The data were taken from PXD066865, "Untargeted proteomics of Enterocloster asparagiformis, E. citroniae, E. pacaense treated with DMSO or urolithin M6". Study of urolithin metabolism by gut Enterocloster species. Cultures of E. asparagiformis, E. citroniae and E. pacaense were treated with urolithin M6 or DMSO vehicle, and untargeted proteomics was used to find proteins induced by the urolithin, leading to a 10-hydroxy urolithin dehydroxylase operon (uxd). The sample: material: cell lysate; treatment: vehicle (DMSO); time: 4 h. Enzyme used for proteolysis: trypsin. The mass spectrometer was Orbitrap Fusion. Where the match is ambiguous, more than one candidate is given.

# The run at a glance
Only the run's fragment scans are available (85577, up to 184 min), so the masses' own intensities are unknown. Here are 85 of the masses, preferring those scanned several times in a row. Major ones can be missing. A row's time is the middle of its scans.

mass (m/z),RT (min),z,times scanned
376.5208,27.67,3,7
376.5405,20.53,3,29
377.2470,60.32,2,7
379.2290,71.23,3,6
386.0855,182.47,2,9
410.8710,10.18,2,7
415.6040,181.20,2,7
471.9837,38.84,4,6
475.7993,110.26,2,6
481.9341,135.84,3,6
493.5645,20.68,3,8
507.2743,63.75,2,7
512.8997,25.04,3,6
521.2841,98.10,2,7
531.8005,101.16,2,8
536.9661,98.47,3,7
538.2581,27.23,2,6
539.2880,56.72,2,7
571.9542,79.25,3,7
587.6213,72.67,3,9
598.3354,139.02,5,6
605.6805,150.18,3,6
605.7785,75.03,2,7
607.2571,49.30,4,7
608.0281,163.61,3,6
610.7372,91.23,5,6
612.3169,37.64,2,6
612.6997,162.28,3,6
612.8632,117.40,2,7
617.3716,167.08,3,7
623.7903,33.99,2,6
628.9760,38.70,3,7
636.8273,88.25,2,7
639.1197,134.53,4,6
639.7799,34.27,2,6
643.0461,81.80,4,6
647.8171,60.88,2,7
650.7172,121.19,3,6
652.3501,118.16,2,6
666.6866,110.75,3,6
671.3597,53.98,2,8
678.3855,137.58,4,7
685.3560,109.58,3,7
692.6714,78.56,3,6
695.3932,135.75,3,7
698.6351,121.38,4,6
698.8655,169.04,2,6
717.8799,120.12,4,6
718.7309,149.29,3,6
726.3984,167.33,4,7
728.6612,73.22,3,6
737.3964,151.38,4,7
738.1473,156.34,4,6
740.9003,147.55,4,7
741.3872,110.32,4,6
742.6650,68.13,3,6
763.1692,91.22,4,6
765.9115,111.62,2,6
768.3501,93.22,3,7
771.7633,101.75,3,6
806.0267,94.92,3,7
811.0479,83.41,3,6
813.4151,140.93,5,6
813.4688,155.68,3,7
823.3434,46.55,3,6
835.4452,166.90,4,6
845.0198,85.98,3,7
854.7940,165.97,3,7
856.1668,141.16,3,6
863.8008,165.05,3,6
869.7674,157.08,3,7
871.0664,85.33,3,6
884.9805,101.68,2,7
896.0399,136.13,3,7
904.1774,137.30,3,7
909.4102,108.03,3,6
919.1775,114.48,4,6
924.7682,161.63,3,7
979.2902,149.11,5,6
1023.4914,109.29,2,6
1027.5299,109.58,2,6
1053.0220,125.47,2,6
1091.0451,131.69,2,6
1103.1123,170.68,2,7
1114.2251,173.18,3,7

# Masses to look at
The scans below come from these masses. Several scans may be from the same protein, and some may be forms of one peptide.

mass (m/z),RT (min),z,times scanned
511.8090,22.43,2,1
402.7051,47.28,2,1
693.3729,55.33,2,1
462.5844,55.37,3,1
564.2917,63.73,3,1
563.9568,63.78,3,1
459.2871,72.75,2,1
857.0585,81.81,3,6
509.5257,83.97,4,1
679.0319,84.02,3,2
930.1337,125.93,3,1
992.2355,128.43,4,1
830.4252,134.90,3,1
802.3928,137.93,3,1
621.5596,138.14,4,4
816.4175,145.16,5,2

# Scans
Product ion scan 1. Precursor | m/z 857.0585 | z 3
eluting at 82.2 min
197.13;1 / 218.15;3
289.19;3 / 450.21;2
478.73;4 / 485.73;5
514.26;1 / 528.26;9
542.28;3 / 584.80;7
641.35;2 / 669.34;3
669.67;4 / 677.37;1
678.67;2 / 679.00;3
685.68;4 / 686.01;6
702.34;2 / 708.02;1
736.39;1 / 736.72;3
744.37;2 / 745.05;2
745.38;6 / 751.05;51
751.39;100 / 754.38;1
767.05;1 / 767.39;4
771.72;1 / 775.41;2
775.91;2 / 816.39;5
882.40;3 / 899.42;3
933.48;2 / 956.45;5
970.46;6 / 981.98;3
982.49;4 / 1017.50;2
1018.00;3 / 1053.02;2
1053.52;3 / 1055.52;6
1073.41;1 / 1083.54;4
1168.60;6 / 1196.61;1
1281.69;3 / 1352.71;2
Putative peptide: unassigned

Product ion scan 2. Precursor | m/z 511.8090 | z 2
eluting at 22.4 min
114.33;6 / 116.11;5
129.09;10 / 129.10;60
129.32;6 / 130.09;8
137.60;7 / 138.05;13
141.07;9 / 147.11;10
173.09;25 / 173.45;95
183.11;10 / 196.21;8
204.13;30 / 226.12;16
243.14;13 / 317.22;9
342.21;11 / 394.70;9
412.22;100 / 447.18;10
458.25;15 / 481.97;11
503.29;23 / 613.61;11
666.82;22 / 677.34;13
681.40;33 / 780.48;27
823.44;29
Putative peptide: NKVHQVIGK (confidence 99%)
Identified fragments: 147.11 -> y1; 204.13 -> y2; 317.22 -> y3; 681.40 -> y6; 780.48 -> y7; 243.14 -> b2; 342.21 -> b3; 129.10 -> y1-H2O; 130.09 -> y1-NH3; 226.12 -> b2-NH3; 503.29 -> p-NH3++

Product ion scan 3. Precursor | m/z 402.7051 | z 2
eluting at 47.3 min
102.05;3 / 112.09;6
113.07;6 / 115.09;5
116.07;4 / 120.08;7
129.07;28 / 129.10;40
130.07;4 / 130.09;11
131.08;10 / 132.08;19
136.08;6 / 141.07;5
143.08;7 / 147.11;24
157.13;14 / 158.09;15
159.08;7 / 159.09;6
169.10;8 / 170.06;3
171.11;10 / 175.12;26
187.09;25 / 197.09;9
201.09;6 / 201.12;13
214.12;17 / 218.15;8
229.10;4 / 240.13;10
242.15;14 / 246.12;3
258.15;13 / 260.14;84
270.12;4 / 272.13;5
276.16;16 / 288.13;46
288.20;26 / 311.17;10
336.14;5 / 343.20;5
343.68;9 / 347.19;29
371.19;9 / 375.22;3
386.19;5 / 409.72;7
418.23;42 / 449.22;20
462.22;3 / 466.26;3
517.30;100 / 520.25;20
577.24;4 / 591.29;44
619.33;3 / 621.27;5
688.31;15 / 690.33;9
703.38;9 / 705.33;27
Putative peptide: VNAAC[+58.0055]LR (confidence 90%)
Identified fragments: 175.12 -> y1; 288.20 -> y2; 449.22 -> y3; 520.25 -> y4; 591.29 -> y5; 705.33 -> y6; 214.12 -> b2; 158.09 -> y1-NH3; 688.31 -> y6-NH3; 197.09 -> b2-NH3; 112.09 -> immonium R-NH3
Apparently also in the isolation window: TWVAAEK, 2+, precursor 402.72. Ions: 147.11 -> y1; 276.16 -> y2; 288.13 -> b2; 347.19 -> y3; 418.23 -> y4; 517.30 -> y5; 703.38 -> y6

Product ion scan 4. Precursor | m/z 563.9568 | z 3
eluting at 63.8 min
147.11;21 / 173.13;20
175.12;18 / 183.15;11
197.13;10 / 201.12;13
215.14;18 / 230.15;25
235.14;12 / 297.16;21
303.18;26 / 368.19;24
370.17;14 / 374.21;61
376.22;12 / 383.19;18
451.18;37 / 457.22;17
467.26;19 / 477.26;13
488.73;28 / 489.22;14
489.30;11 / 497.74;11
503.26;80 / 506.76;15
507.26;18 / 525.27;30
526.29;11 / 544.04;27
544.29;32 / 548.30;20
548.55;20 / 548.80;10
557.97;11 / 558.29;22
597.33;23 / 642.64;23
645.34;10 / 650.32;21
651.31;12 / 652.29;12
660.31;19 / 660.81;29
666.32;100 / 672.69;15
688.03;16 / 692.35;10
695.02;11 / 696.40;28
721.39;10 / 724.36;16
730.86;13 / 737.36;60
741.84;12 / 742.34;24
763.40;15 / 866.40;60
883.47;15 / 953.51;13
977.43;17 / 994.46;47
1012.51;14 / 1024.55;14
Putative peptide: TKPAQAVQEAYEAGAR (confidence 99%)
Identified fragments: 175.12 -> y1; 303.18 -> y3; 374.21 -> y4; 503.26 -> y5; 666.32 -> y6; 737.36 -> y7; 866.40 -> y8; 994.46 -> y9; 730.86 -> y14++; 230.15 -> b2; 526.29 -> b5; 597.33 -> b6; 696.40 -> b7; 953.51 -> b9; 477.26 -> b9++; 1024.55 -> b10; 977.43 -> y9-NH3; 488.73 -> y9-H2O++; 489.22 -> y9-NH3++; 650.32 -> b12-NH3++; 558.29 -> p-NH3+++; 297.16 -> internal-PAQ; 368.19 -> internal-PAQA; 467.26 -> internal-PAQAV

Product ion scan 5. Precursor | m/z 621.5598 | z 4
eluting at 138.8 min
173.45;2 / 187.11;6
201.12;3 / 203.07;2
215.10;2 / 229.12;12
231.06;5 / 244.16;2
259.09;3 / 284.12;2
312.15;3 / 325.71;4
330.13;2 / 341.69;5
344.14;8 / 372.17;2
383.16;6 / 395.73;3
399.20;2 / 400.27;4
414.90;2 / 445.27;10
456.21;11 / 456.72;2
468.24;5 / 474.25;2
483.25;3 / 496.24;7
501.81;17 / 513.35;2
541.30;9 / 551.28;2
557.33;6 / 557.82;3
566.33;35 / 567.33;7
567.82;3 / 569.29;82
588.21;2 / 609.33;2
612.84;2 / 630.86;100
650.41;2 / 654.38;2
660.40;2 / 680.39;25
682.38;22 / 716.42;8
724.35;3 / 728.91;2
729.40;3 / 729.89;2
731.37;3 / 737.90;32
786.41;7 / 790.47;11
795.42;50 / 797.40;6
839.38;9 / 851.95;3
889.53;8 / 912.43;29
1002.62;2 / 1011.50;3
Putative peptide: no confident match

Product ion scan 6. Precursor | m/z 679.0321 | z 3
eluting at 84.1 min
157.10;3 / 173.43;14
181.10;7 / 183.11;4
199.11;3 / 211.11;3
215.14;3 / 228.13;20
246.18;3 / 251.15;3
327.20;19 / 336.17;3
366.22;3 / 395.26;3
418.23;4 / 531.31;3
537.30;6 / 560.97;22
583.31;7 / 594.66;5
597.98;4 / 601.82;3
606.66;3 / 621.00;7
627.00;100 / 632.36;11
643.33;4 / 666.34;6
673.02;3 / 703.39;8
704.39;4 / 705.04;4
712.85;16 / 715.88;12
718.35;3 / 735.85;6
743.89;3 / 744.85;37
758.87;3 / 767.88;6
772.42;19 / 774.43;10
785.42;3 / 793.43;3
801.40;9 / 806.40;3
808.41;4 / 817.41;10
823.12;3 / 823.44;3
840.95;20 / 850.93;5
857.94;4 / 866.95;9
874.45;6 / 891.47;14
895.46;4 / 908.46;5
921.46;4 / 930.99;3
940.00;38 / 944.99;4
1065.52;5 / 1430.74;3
Putative peptide: GVPTHLVEELNDRETVVK (confidence 99%)
Identified fragments: 246.18 -> y2; 366.22 -> y6++; 537.30 -> y9++; 601.82 -> y10++; 666.34 -> y11++; 1430.74 -> y12; 715.88 -> y12++; 772.42 -> y13++; 840.95 -> y14++; 891.47 -> y15++; 940.00 -> y16++; 627.00 -> y16+++; 157.10 -> b2; 895.46 -> b16++; 944.99 -> b17++; 215.14 -> y4-NH3++; 930.99 -> y16-H2O++; 673.02 -> p-H2O+++; 336.17 -> internal-PTH

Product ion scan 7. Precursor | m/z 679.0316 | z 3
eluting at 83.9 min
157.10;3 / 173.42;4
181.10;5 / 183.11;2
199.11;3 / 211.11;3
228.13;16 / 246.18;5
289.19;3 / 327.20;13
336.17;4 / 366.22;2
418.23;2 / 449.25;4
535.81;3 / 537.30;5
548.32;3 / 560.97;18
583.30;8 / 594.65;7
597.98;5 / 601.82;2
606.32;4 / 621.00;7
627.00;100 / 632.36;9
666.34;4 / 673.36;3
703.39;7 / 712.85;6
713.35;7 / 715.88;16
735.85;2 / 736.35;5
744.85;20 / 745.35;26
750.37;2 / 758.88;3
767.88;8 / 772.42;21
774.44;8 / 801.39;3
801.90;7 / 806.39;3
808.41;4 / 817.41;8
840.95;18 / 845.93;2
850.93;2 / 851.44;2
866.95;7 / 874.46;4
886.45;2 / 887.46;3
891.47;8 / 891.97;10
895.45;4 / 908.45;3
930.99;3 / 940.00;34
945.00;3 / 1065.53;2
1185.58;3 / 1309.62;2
Same precursor as scan 6 and at about the same time. The peaks in common include scan 6's y10++, y11++, y12++, y13++, y14++, y15++, y16++ and y16+++.
Putative peptide: GVPTHLVEELNDRETVVK (confidence 99%)
Identified fragments: 246.18 -> y2; 366.22 -> y6++; 537.30 -> y9++; 601.82 -> y10++; 666.34 -> y11++; 715.88 -> y12++; 772.42 -> y13++; 840.95 -> y14++; 891.47 -> y15++; 594.65 -> y15+++; 940.00 -> y16++; 627.00 -> y16+++; 157.10 -> b2; 845.93 -> b15++; 895.45 -> b16++; 945.00 -> b17++; 930.99 -> y16-H2O++; 886.45 -> b16-H2O++; 673.36 -> p-NH3+++; 336.17 -> internal-PTH; 449.25 -> internal-PTHL; 548.32 -> internal-PTHLV; 891.97 -> y15++ M+1

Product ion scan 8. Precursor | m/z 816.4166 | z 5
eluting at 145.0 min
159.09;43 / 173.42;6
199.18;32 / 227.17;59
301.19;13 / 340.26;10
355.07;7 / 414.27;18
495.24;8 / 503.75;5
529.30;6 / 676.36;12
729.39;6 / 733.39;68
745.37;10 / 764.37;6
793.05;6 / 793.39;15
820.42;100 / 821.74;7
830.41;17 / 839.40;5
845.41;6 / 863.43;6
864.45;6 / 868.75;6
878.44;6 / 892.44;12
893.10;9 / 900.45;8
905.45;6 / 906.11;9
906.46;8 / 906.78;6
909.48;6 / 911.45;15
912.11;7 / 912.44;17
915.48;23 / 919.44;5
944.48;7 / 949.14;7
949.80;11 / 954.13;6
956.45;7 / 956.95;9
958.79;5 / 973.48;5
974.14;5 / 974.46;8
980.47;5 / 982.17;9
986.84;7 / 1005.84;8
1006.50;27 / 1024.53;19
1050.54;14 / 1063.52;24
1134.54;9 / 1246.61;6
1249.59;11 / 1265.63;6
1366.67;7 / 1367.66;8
Putative peptide: unknown
Part of the spectrum fits: LLLPVDHVEGKEFSNETEHKVVDVIDAGWSGFDIGPK, 5+, precursor 816.22. Ions: 227.17 -> b2; 301.19 -> y3; 340.26 -> b3; 414.27 -> y4; 529.30 -> y5; 676.36 -> y6; 733.39 -> y7; 820.42 -> y8; 1006.50 -> y9; 1063.52 -> y10; 1249.59 -> y12

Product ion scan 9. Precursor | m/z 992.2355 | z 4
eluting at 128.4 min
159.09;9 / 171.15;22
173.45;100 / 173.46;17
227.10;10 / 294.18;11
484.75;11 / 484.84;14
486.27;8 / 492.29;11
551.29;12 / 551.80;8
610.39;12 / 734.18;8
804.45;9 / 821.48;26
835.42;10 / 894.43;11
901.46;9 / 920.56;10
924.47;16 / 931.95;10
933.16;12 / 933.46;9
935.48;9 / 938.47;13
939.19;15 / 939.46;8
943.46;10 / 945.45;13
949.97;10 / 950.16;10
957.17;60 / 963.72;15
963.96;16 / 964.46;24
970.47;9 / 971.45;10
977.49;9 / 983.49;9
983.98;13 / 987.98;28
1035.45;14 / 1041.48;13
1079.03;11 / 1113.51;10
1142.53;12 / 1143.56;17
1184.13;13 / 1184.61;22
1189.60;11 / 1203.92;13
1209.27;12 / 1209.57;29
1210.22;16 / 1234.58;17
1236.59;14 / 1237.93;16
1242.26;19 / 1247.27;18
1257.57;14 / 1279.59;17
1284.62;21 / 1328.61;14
Putative peptide: no reliable match

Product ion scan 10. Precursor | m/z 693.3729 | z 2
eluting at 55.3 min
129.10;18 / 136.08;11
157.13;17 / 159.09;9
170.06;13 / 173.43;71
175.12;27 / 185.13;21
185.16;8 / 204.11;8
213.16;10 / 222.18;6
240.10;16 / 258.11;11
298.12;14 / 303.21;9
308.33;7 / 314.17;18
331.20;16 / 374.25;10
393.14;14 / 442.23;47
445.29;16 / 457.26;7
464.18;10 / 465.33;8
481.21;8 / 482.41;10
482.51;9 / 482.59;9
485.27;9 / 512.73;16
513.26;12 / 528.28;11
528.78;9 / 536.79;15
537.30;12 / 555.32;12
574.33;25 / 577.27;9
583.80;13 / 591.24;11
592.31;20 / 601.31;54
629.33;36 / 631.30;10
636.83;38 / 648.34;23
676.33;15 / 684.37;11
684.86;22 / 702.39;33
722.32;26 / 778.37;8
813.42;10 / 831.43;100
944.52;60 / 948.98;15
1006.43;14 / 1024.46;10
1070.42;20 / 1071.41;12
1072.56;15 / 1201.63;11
Putative peptide: LAEQIEQEAAKR (confidence 99%)
Identified fragments: 175.12 -> y1; 303.21 -> y2; 374.25 -> y3; 445.29 -> y4; 574.33 -> y5; 702.39 -> y6; 831.43 -> y7; 944.52 -> y8; 1072.56 -> y9; 536.79 -> y9++; 1201.63 -> y10; 601.31 -> y10++; 636.83 -> y11++; 185.13 -> b2; 314.17 -> b3; 442.23 -> b4; 555.32 -> b5; 813.42 -> y7-H2O; 528.28 -> y9-NH3++; 592.31 -> y10-H2O++; 537.30 -> b5-H2O; 157.13 -> a2; 684.37 -> p-H2O++; 684.86 -> p-NH3++; 240.10 -> internal-EQ-H2O; 258.11 -> internal-EQ

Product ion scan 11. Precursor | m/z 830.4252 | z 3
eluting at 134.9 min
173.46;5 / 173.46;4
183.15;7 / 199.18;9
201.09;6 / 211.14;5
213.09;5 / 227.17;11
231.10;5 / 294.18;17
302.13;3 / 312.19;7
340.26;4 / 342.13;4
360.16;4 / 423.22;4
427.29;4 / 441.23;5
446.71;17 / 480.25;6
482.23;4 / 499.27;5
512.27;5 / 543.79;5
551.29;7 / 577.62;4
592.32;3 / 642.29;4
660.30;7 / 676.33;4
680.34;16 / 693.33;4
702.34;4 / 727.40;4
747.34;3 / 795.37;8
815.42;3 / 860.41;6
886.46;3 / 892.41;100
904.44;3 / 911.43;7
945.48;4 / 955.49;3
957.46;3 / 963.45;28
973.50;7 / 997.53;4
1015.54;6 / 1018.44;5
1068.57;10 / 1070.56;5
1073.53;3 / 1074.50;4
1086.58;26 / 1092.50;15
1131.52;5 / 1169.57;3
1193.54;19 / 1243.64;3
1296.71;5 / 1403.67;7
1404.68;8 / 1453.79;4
Putative peptide: no peptide assigned

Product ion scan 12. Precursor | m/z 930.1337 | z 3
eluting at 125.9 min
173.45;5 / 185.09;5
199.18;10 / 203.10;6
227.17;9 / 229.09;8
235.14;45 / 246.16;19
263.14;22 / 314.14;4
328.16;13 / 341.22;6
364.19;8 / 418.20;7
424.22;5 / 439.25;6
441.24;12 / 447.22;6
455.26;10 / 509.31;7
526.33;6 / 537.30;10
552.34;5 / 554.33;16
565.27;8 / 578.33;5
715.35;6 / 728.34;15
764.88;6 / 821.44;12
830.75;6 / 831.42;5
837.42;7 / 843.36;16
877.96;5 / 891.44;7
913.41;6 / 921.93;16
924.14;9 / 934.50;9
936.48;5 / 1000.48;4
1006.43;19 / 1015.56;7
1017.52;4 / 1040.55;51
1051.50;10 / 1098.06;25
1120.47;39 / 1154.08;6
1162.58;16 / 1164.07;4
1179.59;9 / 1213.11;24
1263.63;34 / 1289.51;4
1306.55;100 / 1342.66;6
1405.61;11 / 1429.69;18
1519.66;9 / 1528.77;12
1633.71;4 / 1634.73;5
Putative peptide: VYTTEDPDLLIVSYKDDATAFNGLK (confidence 99%)
Identified fragments: 578.33 -> y5; 821.44 -> y8; 936.48 -> y9; 1051.50 -> y10; 1179.59 -> y11; 1342.66 -> y12; 1429.69 -> y13; 715.35 -> y13++; 1528.77 -> y14; 764.88 -> y14++; 877.96 -> y16++; 934.50 -> y17++; 1040.55 -> y19++; 1098.06 -> y20++; 1162.58 -> y21++; 1213.11 -> y22++; 1263.63 -> y23++; 263.14 -> b2; 364.19 -> b3; 1154.08 -> y21-NH3++; 447.22 -> b4-H2O; 235.14 -> a2; 924.14 -> p-H2O+++; 185.09 -> internal-TT-H2O; 203.10 -> internal-TT; 439.25 -> internal-PDLL; 552.34 -> internal-PDLLI
Apparently also in the isolation window: ILNNVWNYDYFGDAR, 2+, precursor 930.44. Ions: 227.17 -> b2; 246.16 -> y2; 341.22 -> b3; 418.20 -> y4; 455.26 -> b4; 554.33 -> b5; 565.27 -> y5; 728.34 -> y6; 843.36 -> y7; 1006.43 -> y8; 1120.47 -> y9; 1306.55 -> y10; 1405.61 -> y11; 1519.66 -> y12; 1633.71 -> y13

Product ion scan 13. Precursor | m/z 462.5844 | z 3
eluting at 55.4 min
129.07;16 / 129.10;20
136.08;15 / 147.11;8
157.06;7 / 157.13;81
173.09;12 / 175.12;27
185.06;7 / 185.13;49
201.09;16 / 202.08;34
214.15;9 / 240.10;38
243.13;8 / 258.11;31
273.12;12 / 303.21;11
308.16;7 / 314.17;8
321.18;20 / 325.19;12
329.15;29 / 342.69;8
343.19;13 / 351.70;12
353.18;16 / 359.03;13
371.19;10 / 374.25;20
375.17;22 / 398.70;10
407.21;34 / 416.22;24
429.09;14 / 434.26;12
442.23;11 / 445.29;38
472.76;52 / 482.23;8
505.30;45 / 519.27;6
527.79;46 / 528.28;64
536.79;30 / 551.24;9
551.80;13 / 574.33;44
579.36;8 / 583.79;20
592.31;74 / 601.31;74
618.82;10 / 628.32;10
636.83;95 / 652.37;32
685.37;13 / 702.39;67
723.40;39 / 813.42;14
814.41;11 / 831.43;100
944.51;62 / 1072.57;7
The same neutral mass as scan 10, at another charge and at about the same time. Shared peaks include scan 10's y5, y6, y7, y8, y9, y9++, y10++ and y11++.
Putative peptide: LAEQIEQEAAKR (confidence 99%)
Identified fragments: 175.12 -> y1; 303.21 -> y2; 374.25 -> y3; 445.29 -> y4; 574.33 -> y5; 702.39 -> y6; 351.70 -> y6++; 831.43 -> y7; 416.22 -> y7++; 944.51 -> y8; 472.76 -> y8++; 1072.57 -> y9; 536.79 -> y9++; 601.31 -> y10++; 636.83 -> y11++; 185.13 -> b2; 314.17 -> b3; 442.23 -> b4; 685.37 -> y6-NH3; 342.69 -> y6-H2O++; 343.19 -> y6-NH3++; 813.42 -> y7-H2O; 814.41 -> y7-NH3; 407.21 -> y7-H2O++; 527.79 -> y9-H2O++; 528.28 -> y9-NH3++; 592.31 -> y10-H2O++; 628.32 -> y11-NH3++; 157.13 -> a2; 173.09 -> internal-AE-CO; 201.09 -> internal-AE; 240.10 -> internal-EQ-H2O; 243.13 -> internal-IE; 258.11 -> internal-EQ; 329.15 -> internal-AEQ; 353.18 -> internal-EQI-H2O; 371.19 -> internal-EQI
Apparently also in the isolation window: SNAFAISSK, 2+, precursor 462.74. Ions: 147.11 -> y1; 202.08 -> b2; 273.12 -> b3; 321.18 -> y3; 434.26 -> y4; 505.30 -> y5; 652.37 -> y6; 723.40 -> y7

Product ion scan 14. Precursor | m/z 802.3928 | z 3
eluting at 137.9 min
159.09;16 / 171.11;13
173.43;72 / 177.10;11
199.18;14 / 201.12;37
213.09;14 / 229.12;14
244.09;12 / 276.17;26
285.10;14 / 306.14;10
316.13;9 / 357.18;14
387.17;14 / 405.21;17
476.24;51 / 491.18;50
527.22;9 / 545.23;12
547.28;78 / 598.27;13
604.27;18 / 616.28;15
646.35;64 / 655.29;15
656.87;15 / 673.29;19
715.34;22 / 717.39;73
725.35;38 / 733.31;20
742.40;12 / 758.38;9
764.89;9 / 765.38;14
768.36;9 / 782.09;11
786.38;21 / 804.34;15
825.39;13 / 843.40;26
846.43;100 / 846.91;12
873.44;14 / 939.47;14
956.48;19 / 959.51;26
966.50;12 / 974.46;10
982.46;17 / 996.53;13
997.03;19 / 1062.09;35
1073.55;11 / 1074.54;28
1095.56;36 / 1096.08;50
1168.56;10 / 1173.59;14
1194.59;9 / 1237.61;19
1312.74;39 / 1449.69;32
Putative peptide: no reliable match

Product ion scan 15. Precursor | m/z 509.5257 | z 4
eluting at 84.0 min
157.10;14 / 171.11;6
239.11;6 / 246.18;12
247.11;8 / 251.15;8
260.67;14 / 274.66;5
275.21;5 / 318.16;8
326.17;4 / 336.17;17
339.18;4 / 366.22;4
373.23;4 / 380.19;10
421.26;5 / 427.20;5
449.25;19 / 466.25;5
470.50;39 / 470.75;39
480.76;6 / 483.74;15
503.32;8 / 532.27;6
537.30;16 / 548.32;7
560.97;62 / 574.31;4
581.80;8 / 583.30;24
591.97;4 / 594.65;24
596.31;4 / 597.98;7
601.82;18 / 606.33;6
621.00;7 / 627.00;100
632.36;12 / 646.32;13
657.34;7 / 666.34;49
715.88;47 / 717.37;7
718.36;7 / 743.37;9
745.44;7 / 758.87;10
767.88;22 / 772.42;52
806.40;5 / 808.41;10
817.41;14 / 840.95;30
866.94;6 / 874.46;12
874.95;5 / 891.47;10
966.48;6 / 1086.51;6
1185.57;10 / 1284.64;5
The same neutral mass as scan 7, at another charge and at about the same time. Recurring here: that scan's y10++, y11++, y12++, y13++, y14++, y15++, y15+++ and y16+++.
Putative peptide: GVPTHLVEELNDRETVVK (confidence 99%)
Identified fragments: 246.18 -> y2; 366.22 -> y6++; 480.76 -> y8++; 537.30 -> y9++; 601.82 -> y10++; 666.34 -> y11++; 715.88 -> y12++; 772.42 -> y13++; 840.95 -> y14++; 560.97 -> y14+++; 891.47 -> y15++; 594.65 -> y15+++; 627.00 -> y16+++; 470.50 -> y16++++; 157.10 -> b2; 657.34 -> y11-H2O++; 239.11 -> internal-TH; 251.15 -> internal-HL; 318.16 -> internal-PTH-H2O; 336.17 -> internal-PTH; 449.25 -> internal-PTHL; 548.32 -> internal-PTHLV; 470.75 -> y16++++ M+1

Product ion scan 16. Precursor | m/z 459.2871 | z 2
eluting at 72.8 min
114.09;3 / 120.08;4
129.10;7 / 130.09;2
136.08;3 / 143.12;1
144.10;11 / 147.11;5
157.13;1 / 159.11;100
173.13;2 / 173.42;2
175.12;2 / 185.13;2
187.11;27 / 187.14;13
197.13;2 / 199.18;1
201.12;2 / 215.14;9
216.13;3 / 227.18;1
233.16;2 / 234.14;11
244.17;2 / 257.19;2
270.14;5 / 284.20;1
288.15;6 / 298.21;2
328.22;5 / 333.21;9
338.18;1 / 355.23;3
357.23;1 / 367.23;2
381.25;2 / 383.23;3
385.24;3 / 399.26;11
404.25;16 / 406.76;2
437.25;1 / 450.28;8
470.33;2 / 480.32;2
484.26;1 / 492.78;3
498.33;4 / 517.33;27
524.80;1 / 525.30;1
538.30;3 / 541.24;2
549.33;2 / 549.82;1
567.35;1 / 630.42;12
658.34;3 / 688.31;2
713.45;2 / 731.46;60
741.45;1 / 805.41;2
Putative peptide: SVTLIAVSK (confidence 99%)
Identified fragments: 147.11 -> y1; 234.14 -> y2; 333.21 -> y3; 404.25 -> y4; 517.33 -> y5; 630.42 -> y6; 731.46 -> y7; 187.11 -> b2; 288.15 -> b3; 129.10 -> y1-H2O; 130.09 -> y1-NH3; 216.13 -> y2-H2O; 713.45 -> y7-H2O; 357.23 -> y7-H2O++; 406.76 -> y8-H2O++; 270.14 -> b3-H2O; 383.23 -> b4-H2O; 567.35 -> b6-H2O; 159.11 -> a2; 450.28 -> p-H2O++; 157.13 -> internal-IA-CO; 173.13 -> internal-VT-CO; 185.13 -> internal-IA; 187.14 -> internal-TL-CO; 197.13 -> internal-TL-H2O; 199.18 -> internal-LI-CO; 201.12 -> internal-VT; 215.14 -> internal-TL; 227.18 -> internal-LI; 284.20 -> internal-IAV; 298.21 -> internal-LIA; 328.22 -> internal-TLI; 399.26 -> internal-TLIA

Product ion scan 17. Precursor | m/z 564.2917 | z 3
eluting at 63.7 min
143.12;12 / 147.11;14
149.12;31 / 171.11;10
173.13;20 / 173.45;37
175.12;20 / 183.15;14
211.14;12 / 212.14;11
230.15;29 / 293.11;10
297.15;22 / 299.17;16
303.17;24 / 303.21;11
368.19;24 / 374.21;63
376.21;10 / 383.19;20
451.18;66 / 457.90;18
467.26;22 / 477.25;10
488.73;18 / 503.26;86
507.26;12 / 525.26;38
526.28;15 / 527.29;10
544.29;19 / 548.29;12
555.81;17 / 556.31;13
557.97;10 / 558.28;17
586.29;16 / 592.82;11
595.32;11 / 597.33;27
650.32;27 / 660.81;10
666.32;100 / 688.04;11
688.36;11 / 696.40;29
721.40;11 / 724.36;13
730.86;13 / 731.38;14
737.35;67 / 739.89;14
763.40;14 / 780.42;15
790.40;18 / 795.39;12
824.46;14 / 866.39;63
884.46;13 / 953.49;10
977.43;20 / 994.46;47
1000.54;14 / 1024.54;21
Putative peptide: TKPAQAVQEAYEAGAR via the M+1 peak (confidence 99%)
Identified fragments: 175.12 -> y1; 303.17 -> y3; 374.21 -> y4; 503.26 -> y5; 666.32 -> y6; 737.35 -> y7; 866.39 -> y8; 994.46 -> y9; 730.86 -> y14++; 230.15 -> b2; 597.33 -> b6; 299.17 -> b6++; 696.40 -> b7; 824.46 -> b8; 953.49 -> b9; 477.25 -> b9++; 1024.54 -> b10; 977.43 -> y9-NH3; 488.73 -> y9-H2O++; 212.14 -> b2-H2O; 650.32 -> b12-NH3++; 558.28 -> p-NH3+++; 143.12 -> internal-AV-CO; 171.11 -> internal-AV; 293.11 -> internal-YE; 297.15 -> internal-PAQ; 368.19 -> internal-PAQA; 467.26 -> internal-PAQAV; 595.32 -> internal-PAQAVQ

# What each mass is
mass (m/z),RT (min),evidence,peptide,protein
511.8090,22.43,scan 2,NKVHQVIGK,Pyridoxal phosphate homeostasis protein (C0D9X4)
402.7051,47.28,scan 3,VNAAC[+58.0055]LR,Pyridoxal phosphate homeostasis protein (C0D9X4)
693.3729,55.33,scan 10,LAEQIEQEAAKR,Pyridoxal phosphate homeostasis protein (C0D9X4)
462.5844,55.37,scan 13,LAEQIEQEAAKR,Pyridoxal phosphate homeostasis protein (C0D9X4)
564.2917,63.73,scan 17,TKPAQAVQEAYEAGAR via the M+1 peak,Pyridoxal phosphate homeostasis protein (C0D9X4)
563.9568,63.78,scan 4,TKPAQAVQEAYEAGAR,Pyridoxal phosphate homeostasis protein (C0D9X4)
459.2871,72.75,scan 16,SVTLIAVSK,Pyridoxal phosphate homeostasis protein (C0D9X4)
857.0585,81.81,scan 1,unassigned,-
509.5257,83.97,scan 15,GVPTHLVEELNDRETVVK,purC
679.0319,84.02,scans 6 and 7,GVPTHLVEELNDRETVVK,purC
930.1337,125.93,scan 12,VYTTEDPDLLIVSYKDDATAFNGLK,purC
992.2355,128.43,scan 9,unassigned,-
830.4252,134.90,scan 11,unassigned,-
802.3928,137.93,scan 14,unassigned,-
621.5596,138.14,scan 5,unassigned,-
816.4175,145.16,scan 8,unassigned,-

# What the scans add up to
- Scans 2, 3, 4, 10, 13, 16 and 17: 5 peptides of Pyridoxal phosphate homeostasis protein (CLOSTASPAR_06074, C0D9X4, [Clostridium] asparagiforme). These scans cover residues 14-20, 27-51, 83-91 and 103-114 of its 227 residues.
- Scans 6, 7, 12 and 15: 2 peptides of Phosphoribosylaminoimidazole-succinocarboxamide synthase (purC, A0A3E2VFG3, Enterocloster citroniae). These scans cover residues 15-39 and 65-82 of its 235 residues.